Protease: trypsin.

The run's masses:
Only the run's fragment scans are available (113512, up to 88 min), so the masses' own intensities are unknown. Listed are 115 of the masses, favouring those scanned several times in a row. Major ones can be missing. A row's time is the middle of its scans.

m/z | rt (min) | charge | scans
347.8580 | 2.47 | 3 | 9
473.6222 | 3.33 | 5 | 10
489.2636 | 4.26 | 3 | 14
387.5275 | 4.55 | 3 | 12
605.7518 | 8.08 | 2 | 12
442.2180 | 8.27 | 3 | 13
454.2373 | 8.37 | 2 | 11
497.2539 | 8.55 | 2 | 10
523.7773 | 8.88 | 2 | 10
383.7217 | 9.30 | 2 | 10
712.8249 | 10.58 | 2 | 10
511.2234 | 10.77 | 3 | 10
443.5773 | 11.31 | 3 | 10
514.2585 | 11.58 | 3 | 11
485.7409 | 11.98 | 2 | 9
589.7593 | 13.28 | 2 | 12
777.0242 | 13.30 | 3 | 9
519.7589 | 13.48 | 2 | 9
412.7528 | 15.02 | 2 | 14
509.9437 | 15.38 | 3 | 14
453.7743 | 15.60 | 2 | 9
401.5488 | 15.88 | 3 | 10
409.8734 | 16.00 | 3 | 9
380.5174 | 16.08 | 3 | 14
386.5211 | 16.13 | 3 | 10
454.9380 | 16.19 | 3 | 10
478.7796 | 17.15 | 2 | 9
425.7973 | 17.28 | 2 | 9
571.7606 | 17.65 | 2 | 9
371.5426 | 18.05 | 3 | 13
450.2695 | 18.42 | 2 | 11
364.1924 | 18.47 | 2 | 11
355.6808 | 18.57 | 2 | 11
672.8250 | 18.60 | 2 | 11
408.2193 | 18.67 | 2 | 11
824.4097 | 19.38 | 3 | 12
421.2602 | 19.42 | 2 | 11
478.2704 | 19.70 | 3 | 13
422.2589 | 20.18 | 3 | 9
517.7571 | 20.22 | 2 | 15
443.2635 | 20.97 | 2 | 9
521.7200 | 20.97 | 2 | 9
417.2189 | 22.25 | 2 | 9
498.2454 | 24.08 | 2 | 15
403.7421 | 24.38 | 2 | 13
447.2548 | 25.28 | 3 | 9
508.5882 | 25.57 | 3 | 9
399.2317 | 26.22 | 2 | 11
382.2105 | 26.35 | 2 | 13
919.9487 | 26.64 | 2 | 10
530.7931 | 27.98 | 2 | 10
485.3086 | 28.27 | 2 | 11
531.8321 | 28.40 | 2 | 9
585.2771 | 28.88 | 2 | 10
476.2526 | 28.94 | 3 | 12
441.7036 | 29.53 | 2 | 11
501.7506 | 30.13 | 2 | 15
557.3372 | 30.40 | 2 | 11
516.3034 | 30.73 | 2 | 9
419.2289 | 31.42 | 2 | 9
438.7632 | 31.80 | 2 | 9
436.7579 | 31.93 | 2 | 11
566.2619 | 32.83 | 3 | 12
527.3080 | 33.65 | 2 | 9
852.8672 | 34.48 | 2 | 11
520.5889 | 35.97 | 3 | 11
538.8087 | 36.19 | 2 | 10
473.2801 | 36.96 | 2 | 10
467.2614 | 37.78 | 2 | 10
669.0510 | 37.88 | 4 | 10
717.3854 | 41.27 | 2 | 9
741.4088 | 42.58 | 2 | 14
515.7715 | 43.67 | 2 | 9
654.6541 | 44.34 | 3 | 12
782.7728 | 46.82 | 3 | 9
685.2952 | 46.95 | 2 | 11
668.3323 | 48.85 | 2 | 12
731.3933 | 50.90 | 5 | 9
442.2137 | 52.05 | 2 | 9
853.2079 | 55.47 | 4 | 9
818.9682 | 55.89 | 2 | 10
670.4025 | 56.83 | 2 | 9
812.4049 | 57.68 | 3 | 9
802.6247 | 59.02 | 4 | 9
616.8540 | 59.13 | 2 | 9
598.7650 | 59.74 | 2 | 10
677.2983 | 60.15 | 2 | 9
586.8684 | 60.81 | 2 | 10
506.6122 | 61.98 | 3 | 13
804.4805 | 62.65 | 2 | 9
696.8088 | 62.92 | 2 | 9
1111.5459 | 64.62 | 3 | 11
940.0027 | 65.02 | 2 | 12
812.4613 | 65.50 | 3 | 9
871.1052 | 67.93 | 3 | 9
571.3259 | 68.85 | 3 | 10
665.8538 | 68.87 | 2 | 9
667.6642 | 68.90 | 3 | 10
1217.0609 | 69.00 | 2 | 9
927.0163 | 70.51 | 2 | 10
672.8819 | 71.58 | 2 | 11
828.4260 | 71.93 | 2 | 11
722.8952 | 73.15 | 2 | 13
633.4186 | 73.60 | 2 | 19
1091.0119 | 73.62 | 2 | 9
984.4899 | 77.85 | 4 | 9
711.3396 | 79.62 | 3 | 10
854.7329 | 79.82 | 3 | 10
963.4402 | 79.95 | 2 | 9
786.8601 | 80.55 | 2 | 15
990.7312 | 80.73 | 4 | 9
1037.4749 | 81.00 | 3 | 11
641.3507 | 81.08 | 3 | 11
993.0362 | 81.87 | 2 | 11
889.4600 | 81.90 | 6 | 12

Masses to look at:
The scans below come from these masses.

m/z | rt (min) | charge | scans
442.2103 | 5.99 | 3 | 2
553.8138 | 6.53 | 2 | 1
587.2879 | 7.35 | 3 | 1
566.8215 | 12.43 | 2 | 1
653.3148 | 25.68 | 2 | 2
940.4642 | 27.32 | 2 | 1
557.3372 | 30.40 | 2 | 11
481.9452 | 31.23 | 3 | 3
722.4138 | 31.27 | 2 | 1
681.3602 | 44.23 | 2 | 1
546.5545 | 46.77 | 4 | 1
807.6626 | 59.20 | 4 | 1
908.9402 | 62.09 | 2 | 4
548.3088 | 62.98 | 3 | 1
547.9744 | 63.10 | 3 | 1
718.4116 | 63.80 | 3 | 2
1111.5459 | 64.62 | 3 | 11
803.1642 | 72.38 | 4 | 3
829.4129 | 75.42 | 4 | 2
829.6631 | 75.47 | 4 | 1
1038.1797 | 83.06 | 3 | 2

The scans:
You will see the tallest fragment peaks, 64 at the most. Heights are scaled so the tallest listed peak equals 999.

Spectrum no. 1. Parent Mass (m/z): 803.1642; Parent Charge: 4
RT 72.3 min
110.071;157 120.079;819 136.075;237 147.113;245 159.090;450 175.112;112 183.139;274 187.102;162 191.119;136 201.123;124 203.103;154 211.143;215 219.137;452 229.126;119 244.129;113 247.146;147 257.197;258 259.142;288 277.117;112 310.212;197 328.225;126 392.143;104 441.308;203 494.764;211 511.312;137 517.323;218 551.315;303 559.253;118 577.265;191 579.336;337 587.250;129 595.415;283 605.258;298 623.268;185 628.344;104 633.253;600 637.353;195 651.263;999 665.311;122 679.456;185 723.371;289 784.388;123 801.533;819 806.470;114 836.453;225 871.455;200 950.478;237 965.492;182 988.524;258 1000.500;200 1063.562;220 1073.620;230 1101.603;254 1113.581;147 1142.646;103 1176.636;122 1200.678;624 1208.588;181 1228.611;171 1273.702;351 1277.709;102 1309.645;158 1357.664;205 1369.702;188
Interpretation: LPLVGGHEGAGIVVAMGENVTGWEIGDYAGIK (confidence 90%)
Labelled peaks:
110.071,immonium H
136.075,immonium Y
147.113,y1
159.090,immonium W
211.143,b2
310.212,internal PLV
494.764,b11++
551.315,y5
723.371,y7
836.453,y8
965.492,y9
988.524,b11
1000.500,y30+++
1101.603,b12
1200.678,b13
1208.588,y11
1309.645,y12

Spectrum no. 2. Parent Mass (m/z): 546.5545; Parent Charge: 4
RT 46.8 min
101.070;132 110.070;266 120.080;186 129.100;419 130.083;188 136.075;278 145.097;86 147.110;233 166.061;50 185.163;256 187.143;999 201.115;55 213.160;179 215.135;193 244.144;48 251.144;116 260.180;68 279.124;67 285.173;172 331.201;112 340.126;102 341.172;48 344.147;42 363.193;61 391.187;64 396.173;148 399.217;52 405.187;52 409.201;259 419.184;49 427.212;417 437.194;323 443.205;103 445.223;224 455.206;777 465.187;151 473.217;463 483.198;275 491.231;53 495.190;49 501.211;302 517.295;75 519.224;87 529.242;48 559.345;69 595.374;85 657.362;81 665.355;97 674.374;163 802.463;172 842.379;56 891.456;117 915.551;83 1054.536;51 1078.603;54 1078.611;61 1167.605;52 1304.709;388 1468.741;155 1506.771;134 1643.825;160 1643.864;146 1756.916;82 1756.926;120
Interpretation: TLVILHSDPEYLKDVEALK (confidence 99%)
Labelled peaks:
110.070,immonium H
136.075,immonium Y
147.110,y1
187.143,a2
215.135,b2
340.126,internal HSD
344.147,internal DVE
559.345,y5
674.374,y6
802.463,y7
915.551,y8
1078.611,y9
1304.709,y11
1506.771,y13
1643.825,y14
1756.916,y15

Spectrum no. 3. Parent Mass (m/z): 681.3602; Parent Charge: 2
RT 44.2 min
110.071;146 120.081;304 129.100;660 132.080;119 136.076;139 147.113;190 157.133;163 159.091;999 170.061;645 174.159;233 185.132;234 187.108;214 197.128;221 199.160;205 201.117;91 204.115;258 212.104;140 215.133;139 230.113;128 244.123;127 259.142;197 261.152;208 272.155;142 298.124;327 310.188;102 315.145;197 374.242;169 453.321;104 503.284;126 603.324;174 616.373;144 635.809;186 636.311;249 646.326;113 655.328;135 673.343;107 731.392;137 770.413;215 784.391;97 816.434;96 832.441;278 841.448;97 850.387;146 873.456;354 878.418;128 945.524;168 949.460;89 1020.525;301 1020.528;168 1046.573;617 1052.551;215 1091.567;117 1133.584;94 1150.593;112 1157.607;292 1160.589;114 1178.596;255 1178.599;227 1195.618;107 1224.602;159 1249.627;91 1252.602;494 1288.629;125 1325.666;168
Interpretation: WQTLTDLELNK isolated at M+1 (confidence 99%)
Labelled peaks:
129.100,y1-H2O
147.113,y1
159.091,immonium W
261.152,y2
315.145,b2
374.242,y3
503.284,y4
616.373,y5
731.392,y6
832.441,y7
945.524,y8
1046.573,y9
1157.607,y10-NH3

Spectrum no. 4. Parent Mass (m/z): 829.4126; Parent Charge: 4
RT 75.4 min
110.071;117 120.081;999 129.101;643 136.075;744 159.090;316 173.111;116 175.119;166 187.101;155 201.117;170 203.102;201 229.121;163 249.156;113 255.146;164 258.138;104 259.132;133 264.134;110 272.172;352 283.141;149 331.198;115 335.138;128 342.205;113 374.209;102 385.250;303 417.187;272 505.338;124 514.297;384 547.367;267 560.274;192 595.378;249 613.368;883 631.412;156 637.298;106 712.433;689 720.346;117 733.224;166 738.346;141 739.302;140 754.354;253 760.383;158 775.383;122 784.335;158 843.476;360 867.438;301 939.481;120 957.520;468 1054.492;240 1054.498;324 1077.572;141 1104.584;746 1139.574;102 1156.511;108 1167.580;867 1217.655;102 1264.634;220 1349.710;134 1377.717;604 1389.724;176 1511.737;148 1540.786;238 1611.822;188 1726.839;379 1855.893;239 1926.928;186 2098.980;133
Interpretation: DGKPVSAFHDIPLYADEANGIFNMVVEIPR (confidence 90%)
Labelled peaks:
110.071,immonium H
120.081,immonium F
136.075,immonium Y
175.119,y1
255.146,y2-NH3
272.172,y2
283.141,b3-H2O
342.205,internal VEI
374.209,internal PLY
385.250,y3
514.297,y4
560.274,internal PLYAD
613.368,y5
712.433,y6
843.476,y7
939.481,b9
957.520,y8
1054.498,b10
1104.584,y9
1167.580,b11
1217.655,y10
1264.634,b12
1377.717,b13
1540.786,b14
1611.822,b15
1726.839,b16
1855.893,b17
1926.928,b18

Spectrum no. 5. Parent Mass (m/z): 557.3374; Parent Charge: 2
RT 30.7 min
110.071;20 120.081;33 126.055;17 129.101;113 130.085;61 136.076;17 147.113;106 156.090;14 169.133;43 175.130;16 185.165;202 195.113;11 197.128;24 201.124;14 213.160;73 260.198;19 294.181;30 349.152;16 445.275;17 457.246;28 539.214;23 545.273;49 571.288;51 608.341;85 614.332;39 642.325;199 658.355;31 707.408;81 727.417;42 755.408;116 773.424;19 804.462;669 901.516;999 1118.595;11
Interpretation: IVPPVYNAIK (confidence 99%)
Labelled peaks:
129.101,y1-H2O
130.085,y1-NH3
136.076,immonium Y
147.113,y1
169.133,internal VP-CO
185.165,a2
195.113,internal PP
197.128,internal VP
213.160,b2
260.198,y2
294.181,internal VPP
349.152,internal YNA
445.275,y4
457.246,internal PPVY
545.273,internal PVYNA
571.288,internal PPVYN
608.341,y5
642.325,internal PPVYNA
658.355,internal PVYNAI
707.408,y6
804.462,y7
901.516,y8

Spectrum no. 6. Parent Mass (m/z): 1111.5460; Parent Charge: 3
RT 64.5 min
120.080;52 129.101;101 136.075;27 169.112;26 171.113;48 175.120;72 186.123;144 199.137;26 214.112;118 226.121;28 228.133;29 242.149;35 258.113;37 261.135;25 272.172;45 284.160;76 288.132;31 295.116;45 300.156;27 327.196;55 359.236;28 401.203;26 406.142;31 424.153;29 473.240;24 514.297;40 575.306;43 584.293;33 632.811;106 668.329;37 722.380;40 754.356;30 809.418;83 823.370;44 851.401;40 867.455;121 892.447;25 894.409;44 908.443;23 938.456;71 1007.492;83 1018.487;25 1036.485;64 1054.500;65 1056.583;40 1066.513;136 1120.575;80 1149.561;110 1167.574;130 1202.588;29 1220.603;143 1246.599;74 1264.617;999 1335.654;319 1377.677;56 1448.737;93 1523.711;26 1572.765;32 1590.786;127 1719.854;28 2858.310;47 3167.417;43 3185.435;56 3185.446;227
Interpretation: DGKPVSAFHDIPLYADEAN(deam)GIFNM(ox)VVEIPR isolated at M+1 (confidence 80%) or DGKPVSAFHDIPLYADEANGIFNM(ox)VVEIPR isolated at M+2 (confidence 10%)
Labelled peaks for the first candidate:
120.080,immonium F
136.075,immonium Y
175.120,y1
272.172,y2
284.160,internal PVS
514.297,y4
584.293,b6
632.811,b12++
1036.485,b10-H2O
1054.500,b10
1056.583,y9-CH4SO
1120.575,y9
1149.561,b11-H2O
1167.574,b11
1246.599,b12-H2O
1264.617,b12

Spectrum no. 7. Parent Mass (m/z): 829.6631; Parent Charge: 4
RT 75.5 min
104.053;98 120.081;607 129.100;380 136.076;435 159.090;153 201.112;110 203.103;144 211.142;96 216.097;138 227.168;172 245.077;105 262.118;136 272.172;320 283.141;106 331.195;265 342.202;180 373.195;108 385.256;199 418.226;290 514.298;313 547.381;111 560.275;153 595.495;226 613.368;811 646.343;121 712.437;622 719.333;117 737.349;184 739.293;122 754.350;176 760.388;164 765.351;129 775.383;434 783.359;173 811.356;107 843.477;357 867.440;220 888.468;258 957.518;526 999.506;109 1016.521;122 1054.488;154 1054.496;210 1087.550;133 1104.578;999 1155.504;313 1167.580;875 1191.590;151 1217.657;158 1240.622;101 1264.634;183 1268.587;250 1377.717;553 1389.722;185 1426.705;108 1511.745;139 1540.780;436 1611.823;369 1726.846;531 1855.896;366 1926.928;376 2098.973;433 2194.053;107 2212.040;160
Compared with scan 4, the neutral mass is about 1.00 Da heavier. The peaks in common include scan 4's y2, y3, y4, y5, y6, y7, y8 and y9.
Interpretation: DGKPVSAFHDIPLYADEAN(deam)GIFNMVVEIPR (confidence 95%)
Labelled peaks:
104.053,immonium M
120.081,immonium F
136.076,immonium Y
245.077,internal DE
262.118,internal FN
272.172,y2
283.141,b3-H2O
342.202,internal VEI
385.256,y3
514.298,y4
560.275,internal PLYAD
613.368,y5
712.437,y6
843.477,y7
957.518,y8
1054.496,b10
1104.578,y9
1167.580,b11
1264.634,b12
1377.717,b13
1389.722,y12
1540.780,b14
1611.823,b15
1726.846,b16
1855.896,b17
1926.928,b18
2098.973,b20
2194.053,b21-H2O
2212.040,b21

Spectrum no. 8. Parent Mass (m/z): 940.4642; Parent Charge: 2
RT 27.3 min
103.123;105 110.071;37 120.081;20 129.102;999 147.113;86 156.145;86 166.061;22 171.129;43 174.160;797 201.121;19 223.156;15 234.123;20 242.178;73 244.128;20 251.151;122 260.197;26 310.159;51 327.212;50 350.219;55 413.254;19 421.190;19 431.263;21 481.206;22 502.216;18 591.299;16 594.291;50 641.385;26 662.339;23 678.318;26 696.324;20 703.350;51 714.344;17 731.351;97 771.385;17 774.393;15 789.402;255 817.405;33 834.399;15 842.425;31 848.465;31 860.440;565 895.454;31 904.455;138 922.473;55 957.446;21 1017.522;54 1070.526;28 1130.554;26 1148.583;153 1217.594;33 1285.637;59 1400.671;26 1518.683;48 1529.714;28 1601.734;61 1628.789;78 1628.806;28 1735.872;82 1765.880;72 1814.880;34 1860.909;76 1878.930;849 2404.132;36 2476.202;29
Interpretation: LHVEDHPELFADDTIK isolated at M+1 (confidence 99%)
Labelled peaks:
110.071,immonium H
120.081,immonium F
129.102,y1-H2O
147.113,y1
223.156,a2
251.151,b2
260.197,y2
350.219,b3
591.299,y5
594.291,b5
662.339,y6
703.350,a6
731.351,b6
957.446,b8
1070.526,b9
1148.583,y10
1217.594,b10
1285.637,y11
1400.671,y12
1518.683,b13
1529.714,y13
1601.734,b14-H2O
1628.789,y14
1878.930,prec

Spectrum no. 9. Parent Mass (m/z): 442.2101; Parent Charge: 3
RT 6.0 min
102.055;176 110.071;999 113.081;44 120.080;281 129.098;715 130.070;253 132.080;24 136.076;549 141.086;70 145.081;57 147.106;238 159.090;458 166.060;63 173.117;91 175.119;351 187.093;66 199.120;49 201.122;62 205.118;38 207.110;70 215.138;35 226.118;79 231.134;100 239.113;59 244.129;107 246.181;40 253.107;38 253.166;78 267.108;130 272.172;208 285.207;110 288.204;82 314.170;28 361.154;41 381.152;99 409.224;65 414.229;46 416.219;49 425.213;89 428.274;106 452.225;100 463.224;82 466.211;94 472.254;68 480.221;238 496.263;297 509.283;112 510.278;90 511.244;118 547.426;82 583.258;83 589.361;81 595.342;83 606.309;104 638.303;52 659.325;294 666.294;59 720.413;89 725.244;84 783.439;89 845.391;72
Interpretation: HENVWYSHPR (confidence 99%)
Labelled peaks:
102.055,immonium E
110.071,immonium H
136.076,immonium Y
159.090,immonium W
175.119,y1
205.118,y3++
239.113,a2
267.108,b2
272.172,y2
381.152,b3
409.224,y3
452.225,a4
480.221,b4
496.263,y4
638.303,a5
659.325,y5
666.294,b5
845.391,y6

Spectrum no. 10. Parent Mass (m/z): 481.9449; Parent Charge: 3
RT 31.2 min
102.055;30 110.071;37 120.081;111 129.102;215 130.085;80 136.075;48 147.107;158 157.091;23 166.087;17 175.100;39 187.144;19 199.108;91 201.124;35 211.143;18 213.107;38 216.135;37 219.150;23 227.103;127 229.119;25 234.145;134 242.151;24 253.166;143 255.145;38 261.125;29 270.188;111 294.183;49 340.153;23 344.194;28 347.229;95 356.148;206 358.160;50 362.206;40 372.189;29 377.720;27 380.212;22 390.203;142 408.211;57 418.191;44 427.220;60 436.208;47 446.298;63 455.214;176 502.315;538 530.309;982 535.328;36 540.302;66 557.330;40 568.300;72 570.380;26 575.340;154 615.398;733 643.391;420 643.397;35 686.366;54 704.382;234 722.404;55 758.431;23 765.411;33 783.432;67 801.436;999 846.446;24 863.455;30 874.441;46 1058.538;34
Interpretation: LRPYIPEEVLSK (confidence 99%)
Labelled peaks:
102.055,immonium E
129.102,y1-H2O
130.085,y1-NH3
136.075,immonium Y
199.108,internal PE-CO
201.124,internal LS
211.143,internal IP
216.135,y2-H2O
227.103,internal PE
229.119,internal EV
234.145,y2
253.166,b2-NH3
261.125,internal PY
340.153,internal EEV-H2O
347.229,y3
356.148,internal PEE
358.160,internal EEV
446.298,y4
455.214,internal PEEV
502.315,a4
530.309,b4
540.302,b9-H2O++
557.330,y5-H2O
568.300,internal PEEVL
575.340,y5
615.398,a5
643.391,b5
686.366,y6-H2O
704.382,y6
783.432,y7-H2O
801.436,y7

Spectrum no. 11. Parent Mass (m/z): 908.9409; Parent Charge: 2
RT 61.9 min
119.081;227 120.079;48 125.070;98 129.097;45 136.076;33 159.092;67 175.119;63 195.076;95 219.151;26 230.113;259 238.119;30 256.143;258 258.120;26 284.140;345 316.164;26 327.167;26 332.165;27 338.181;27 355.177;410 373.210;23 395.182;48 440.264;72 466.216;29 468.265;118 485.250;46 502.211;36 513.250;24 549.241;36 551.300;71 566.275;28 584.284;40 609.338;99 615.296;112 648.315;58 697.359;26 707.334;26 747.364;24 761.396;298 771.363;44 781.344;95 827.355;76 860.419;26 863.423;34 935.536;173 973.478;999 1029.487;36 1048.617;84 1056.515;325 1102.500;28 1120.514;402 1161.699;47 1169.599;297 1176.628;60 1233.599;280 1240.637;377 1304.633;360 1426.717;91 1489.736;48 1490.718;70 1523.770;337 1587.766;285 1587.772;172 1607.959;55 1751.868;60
Interpretation: TQPWAIM(ox)PDLYFYR (confidence 99%)
Labelled peaks:
120.079,immonium F
136.076,immonium Y
159.092,immonium W
175.119,y1
230.113,b2
256.143,internal PW-CO
284.140,internal PW
327.167,b3
332.165,internal AIM(ox)
338.181,y2
355.177,internal PWA
485.250,y3
513.250,b4
566.275,b5-H2O
584.284,b5
615.296,internal PWAIM(ox)
648.315,y4
697.359,b6
761.396,y5
973.478,y7
1056.515,y8-CH4SO
1102.500,y8-H2O
1120.514,y8
1169.599,y9-CH4SO
1233.599,y9
1240.637,y10-CH4SO
1304.633,y10
1426.717,y11-CH4SO
1490.718,y11
1523.770,y12-CH4SO
1587.766,y12

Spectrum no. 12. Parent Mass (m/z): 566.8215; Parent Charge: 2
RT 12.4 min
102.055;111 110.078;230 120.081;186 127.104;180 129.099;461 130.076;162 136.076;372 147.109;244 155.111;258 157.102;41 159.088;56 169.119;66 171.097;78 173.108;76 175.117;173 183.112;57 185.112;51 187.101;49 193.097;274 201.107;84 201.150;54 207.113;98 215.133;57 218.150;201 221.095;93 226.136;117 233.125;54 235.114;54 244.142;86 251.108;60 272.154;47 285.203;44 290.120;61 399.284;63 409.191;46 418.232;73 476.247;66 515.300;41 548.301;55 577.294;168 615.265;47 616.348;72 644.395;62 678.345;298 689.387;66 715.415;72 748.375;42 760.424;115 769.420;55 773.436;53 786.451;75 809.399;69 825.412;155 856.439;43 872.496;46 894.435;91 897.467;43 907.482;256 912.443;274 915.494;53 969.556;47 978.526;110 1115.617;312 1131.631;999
Interpretation: (+26)-KAFAATVAEAK (confidence 80%)
Labelled peaks:
102.055,immonium E
120.081,immonium F
218.150,y2
418.232,y4
515.300,b5
616.348,b6
689.387,y7
715.415,b7
760.424,y8
769.420,b8-NH3
786.451,b8
897.467,b9-H2O
907.482,y9
915.494,b9
978.526,y10

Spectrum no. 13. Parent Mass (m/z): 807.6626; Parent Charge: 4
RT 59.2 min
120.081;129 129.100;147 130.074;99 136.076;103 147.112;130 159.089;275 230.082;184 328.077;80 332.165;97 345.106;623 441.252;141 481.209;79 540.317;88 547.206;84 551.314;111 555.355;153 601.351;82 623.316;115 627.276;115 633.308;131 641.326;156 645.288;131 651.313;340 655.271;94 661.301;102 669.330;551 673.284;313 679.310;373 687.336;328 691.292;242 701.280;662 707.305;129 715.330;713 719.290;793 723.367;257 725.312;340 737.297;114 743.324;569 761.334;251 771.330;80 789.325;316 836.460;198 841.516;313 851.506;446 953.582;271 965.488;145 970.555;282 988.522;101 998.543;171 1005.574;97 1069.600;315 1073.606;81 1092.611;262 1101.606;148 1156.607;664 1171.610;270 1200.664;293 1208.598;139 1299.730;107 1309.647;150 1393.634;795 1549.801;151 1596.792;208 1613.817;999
Interpretation: LPLVGGHEGAGIVVAM(ox)GENVTGWEIGDYAGIK isolated at M+2 (confidence 85%)
Labelled peaks:
136.076,immonium Y
147.112,y1
159.089,immonium W
551.314,y5
723.367,y7
836.460,y8
965.488,y9
988.522,b11
1073.606,a12
1101.606,b12
1200.664,b13
1208.598,y11
1299.730,b14
1309.647,y12
1393.634,y28-NH3++

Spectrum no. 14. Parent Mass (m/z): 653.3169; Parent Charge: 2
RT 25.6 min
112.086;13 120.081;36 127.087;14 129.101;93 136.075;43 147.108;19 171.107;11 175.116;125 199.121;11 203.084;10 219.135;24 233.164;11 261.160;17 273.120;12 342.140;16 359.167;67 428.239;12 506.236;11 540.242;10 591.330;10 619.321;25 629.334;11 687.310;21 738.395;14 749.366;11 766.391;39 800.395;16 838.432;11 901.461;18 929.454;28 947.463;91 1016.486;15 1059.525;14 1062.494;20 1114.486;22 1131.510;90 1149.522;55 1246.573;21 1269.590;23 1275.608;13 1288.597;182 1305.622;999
Interpretation: RSDFIFYSDR (confidence 99%)
Labelled peaks:
112.086,immonium R-NH3
120.081,immonium F
136.075,immonium Y
175.116,y1
273.120,y2-NH3
342.140,b3-NH3
359.167,b3
506.236,b4
540.242,y4
591.330,a5
619.321,b5
687.310,y5
738.395,a6
749.366,b6-NH3
766.391,b6
800.395,y6
901.461,a7
929.454,b7
947.463,y7
1016.486,b8
1062.494,y8
1114.486,b9-NH3
1131.510,b9
1149.522,y9
1305.622,prec

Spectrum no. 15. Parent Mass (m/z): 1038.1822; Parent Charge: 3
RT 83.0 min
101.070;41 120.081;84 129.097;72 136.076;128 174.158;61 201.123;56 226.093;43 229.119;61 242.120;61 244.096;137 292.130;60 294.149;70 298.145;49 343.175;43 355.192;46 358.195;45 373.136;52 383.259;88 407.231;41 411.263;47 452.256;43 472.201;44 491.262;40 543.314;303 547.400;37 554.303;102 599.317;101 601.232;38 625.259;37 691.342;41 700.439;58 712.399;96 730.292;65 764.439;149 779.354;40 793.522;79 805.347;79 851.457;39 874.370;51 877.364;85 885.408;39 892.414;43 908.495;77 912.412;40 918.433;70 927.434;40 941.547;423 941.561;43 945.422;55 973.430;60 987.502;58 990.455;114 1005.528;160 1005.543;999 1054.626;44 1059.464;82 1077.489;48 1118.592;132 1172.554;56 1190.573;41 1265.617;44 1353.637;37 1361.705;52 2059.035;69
Interpretation: VENEEEFLSLYQQAANEIPGSPIFIM(ox)K (confidence 99%)
Labelled peaks:
101.070,immonium Q
120.081,immonium F
136.076,immonium Y
201.123,a2
229.119,b2
292.130,internal YQ
294.149,y2
373.136,internal ENE
407.231,y3
452.256,internal PGSPI
472.201,b4
554.303,y4
599.317,internal PGSPIF
700.439,y6-CH4SO
730.292,b6
764.439,y6
851.457,y7
877.364,b7
908.495,y8
941.547,y9-CH4SO
973.430,b8-NH3
990.455,b8
1005.543,y9
1054.626,y10-CH4SO
1059.464,b9-H2O
1077.489,b9
1118.592,y20++
1172.554,b10-H2O
1190.573,b10
1353.637,b11
1361.705,y12

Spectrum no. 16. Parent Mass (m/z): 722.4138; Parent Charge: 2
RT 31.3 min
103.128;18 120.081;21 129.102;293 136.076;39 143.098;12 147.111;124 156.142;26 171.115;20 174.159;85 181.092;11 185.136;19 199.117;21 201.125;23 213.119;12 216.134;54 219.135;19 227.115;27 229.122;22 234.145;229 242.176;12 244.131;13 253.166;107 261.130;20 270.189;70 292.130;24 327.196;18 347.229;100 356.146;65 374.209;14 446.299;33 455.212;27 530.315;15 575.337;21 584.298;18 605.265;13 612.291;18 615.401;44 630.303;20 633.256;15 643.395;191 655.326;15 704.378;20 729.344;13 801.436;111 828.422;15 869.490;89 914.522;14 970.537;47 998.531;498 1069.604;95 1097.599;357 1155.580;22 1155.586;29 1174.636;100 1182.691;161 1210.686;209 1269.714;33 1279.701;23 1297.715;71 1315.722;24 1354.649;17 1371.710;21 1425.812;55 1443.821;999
Same neutral mass as scan 10, in a different charge state and at about the same time. The peaks in common include that scan's b5, y2, y3, y4, y5, y6 and y7.
Interpretation: LRPYIPEEVLSK (confidence 99%)
Labelled peaks:
129.102,y1-H2O
136.076,immonium Y
147.111,y1
201.125,internal LS
216.134,y2-H2O
234.145,y2
253.166,b2-NH3
270.189,b2
347.229,y3
356.146,internal PEE
374.209,internal PYI
446.299,y4
455.212,internal PEEV
575.337,y5
615.401,a5
643.395,b5
655.326,internal PEEVLS
704.378,y6
729.344,internal PYIPEE
801.436,y7
869.490,b7
914.522,y8
970.537,a8
998.531,b8
1069.604,a9
1097.599,b9
1174.636,y10
1182.691,a10
1210.686,b10
1269.714,a11
1279.701,b11-H2O
1297.715,b11
1443.821,prec

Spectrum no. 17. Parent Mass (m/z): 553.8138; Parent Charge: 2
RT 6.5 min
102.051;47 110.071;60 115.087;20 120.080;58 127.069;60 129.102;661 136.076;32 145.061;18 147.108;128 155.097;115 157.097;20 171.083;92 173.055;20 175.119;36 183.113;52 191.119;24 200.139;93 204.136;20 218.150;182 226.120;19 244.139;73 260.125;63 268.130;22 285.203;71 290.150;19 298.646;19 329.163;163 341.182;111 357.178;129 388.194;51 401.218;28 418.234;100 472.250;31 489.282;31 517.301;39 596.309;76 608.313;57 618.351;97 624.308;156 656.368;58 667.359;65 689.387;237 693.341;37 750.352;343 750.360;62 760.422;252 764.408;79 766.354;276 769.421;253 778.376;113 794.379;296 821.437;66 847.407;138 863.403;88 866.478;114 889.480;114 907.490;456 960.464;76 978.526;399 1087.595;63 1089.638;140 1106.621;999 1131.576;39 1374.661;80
Interpretation: KAFAATVAEAK (confidence 99%)
Labelled peaks:
120.080,immonium F
129.102,y1-H2O
183.113,b2-NH3
200.139,b2
218.150,y2
290.150,internal AFA
401.218,b4-NH3
418.234,y4
472.250,b5-NH3
489.282,b5
517.301,y5
618.351,y6
689.387,b7
760.422,b8
889.480,b9
907.490,y9
978.526,y10
1106.621,prec

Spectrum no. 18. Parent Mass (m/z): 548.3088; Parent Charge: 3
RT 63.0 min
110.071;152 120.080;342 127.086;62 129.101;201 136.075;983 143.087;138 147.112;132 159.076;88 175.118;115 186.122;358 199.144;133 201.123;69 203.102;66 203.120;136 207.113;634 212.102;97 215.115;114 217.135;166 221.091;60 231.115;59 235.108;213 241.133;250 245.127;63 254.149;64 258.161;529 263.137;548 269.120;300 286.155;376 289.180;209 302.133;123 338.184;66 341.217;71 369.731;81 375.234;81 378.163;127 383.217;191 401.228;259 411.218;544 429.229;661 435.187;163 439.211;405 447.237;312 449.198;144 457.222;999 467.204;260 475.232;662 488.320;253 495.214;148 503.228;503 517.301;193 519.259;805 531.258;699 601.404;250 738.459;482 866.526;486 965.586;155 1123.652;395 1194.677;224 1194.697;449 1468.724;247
Interpretation: AYNVASAVQHILSLR isolated at M+1 (confidence 98%)
Labelled peaks:
110.071,immonium H
136.075,immonium Y
175.118,y1
207.113,a2
235.108,b2
369.731,y6++
375.234,y3
488.320,y4
519.259,b5
601.404,y5
738.459,y6
866.526,y7
965.586,y8
1123.652,y10
1194.697,y11

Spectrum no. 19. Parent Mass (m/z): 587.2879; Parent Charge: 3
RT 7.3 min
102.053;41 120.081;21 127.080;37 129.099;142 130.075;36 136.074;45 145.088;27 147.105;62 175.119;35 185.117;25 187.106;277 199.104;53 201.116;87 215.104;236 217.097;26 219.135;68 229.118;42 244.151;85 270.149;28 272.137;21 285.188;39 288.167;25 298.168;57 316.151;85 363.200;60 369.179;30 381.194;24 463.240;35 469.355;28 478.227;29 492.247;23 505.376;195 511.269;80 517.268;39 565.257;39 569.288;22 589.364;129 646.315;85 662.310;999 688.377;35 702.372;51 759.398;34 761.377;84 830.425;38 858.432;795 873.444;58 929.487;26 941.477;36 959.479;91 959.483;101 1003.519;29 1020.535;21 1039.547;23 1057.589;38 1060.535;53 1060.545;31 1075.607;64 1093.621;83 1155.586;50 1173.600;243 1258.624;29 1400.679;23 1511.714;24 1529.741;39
Interpretation: VEEAAAEEVKAEEEPK isolated at M+2 (confidence 45%)
Labelled peaks:
187.106,y3++
229.118,b2
316.151,y5++
830.425,y7
929.487,y8
1258.624,y11
1400.679,y13
1511.714,y14-H2O
1529.741,y14

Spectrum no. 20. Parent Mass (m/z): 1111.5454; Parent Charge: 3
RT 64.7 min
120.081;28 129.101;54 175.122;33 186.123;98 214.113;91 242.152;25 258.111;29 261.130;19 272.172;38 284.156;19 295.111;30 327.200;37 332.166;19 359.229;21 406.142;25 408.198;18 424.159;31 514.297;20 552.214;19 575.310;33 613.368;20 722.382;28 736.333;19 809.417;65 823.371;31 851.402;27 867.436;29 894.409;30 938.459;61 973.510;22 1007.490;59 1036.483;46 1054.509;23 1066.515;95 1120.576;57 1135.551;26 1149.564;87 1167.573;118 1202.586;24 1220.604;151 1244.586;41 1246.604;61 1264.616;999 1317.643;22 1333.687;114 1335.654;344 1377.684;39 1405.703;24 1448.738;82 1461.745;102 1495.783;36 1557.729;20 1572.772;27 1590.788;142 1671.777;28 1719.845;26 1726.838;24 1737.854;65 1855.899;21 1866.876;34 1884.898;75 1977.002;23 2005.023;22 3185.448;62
Interpretation: DGKPVSAFHDIPLYADEAN(deam)GIFNM(ox)VVEIPR isolated at M+1 (confidence 85%)
Labelled peaks:
120.081,immonium F
175.122,y1
272.172,y2
514.297,y4
613.368,y5
973.510,y8
1036.483,b10-H2O
1054.509,b10
1120.576,y9
1149.564,b11-H2O
1167.573,b11
1246.604,b12-H2O
1264.616,b12
1405.703,y12
1726.838,b16
1855.899,b17

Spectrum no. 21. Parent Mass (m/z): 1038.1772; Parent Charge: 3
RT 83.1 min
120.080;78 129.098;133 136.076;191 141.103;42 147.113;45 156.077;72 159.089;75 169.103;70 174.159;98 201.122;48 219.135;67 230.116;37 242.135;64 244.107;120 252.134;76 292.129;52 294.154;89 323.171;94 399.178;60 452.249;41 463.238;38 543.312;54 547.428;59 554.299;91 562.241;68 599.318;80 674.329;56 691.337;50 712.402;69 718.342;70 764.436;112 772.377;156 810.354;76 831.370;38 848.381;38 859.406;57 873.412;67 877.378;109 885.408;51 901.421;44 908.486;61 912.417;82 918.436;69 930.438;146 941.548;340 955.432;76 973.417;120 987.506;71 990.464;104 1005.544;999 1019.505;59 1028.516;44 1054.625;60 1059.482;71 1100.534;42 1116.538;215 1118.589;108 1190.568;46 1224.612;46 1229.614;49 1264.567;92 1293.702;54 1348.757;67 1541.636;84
The same precursor as scan 15 and at about the same time. The peaks in common include that scan's b10, y4, y6, y8, y9 and y20++.
Interpretation: VENEEEFLSLYQQAANEIPGSPIFIM(ox)K (confidence 90%)
Labelled peaks:
120.080,immonium F
136.076,immonium Y
147.113,y1
201.122,a2
452.249,internal PGSPI
554.299,y4
599.318,internal PGSPIF
764.436,y6
908.486,y8
941.548,y9-CH4SO
973.417,b8-NH3
1005.544,y9
1054.625,y10-CH4SO
1118.589,y20++
1190.568,b10

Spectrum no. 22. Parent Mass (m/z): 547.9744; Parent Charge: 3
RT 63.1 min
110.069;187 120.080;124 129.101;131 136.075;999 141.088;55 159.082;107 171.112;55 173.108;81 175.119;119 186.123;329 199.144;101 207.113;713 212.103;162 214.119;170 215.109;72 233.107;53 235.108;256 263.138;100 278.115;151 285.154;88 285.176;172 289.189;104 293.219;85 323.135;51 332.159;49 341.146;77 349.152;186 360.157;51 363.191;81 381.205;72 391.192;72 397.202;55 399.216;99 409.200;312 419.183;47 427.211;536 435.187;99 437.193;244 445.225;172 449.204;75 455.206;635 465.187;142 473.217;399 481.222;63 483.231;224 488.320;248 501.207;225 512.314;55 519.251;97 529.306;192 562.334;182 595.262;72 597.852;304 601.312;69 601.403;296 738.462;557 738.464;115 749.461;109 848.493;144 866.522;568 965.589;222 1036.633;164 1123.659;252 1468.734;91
Interpretation: AYNVASAVQHILSLR (confidence 99%)
Labelled peaks:
110.069,immonium H
136.075,immonium Y
171.112,internal VA
175.119,y1
186.123,internal NV-CO
207.113,a2
214.119,internal NV
235.108,b2
278.115,internal YN
285.154,internal NVA
349.152,b3
488.320,y4
519.251,b5
562.334,y10++
597.852,y11++
601.403,y5
738.462,y6
866.522,y7
965.589,y8
1036.633,y9
1123.659,y10

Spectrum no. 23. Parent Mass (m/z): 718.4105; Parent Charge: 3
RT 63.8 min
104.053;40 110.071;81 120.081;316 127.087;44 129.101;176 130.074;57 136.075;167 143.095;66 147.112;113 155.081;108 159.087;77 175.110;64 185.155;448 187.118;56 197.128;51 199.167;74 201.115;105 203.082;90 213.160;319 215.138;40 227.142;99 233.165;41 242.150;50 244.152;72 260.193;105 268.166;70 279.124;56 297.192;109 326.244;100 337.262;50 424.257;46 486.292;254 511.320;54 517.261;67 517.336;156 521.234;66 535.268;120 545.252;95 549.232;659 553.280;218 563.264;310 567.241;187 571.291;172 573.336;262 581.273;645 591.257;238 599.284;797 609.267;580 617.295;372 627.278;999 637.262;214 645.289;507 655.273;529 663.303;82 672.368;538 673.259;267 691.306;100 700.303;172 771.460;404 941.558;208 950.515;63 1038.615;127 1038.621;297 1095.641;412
Interpretation: VILFSSGPGTVGPGLVVSPELK (confidence 90%)
Labelled peaks:
120.081,immonium F
129.101,y1-H2O
147.112,y1
213.160,b2
260.193,y2
268.166,internal PGL
326.244,b3
486.292,y4
771.460,y7
941.558,y9
1038.621,y10
1095.641,y11

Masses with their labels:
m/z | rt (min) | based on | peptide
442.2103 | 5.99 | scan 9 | HENVWYSHPR
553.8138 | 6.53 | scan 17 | KAFAATVAEAK
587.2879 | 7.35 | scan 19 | VEEAAAEEVKAEEEPK isolated at M+2 (only a guess)
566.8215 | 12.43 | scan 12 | (+26)-KAFAATVAEAK (uncertain)
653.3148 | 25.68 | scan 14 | RSDFIFYSDR
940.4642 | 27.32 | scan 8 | LHVEDHPELFADDTIK isolated at M+1
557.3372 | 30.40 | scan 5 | IVPPVYNAIK
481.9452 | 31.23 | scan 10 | LRPYIPEEVLSK
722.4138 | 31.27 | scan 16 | LRPYIPEEVLSK
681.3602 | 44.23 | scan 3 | WQTLTDLELNK isolated at M+1
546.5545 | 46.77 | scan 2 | TLVILHSDPEYLKDVEALK
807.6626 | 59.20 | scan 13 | LPLVGGHEGAGIVVAM(ox)GENVTGWEIGDYAGIK isolated at M+2
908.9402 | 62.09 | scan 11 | TQPWAIM(ox)PDLYFYR
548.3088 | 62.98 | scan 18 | AYNVASAVQHILSLR isolated at M+1
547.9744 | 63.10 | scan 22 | AYNVASAVQHILSLR
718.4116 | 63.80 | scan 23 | VILFSSGPGTVGPGLVVSPELK
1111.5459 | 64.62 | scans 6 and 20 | DGKPVSAFHDIPLYADEAN(deam)GIFNM(ox)VVEIPR isolated at M+1
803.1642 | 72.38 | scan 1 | LPLVGGHEGAGIVVAMGENVTGWEIGDYAGIK
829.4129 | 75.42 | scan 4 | DGKPVSAFHDIPLYADEANGIFNMVVEIPR
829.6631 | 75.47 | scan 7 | DGKPVSAFHDIPLYADEAN(deam)GIFNMVVEIPR
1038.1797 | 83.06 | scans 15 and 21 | VENEEEFLSLYQQAANEIPGSPIFIM(ox)K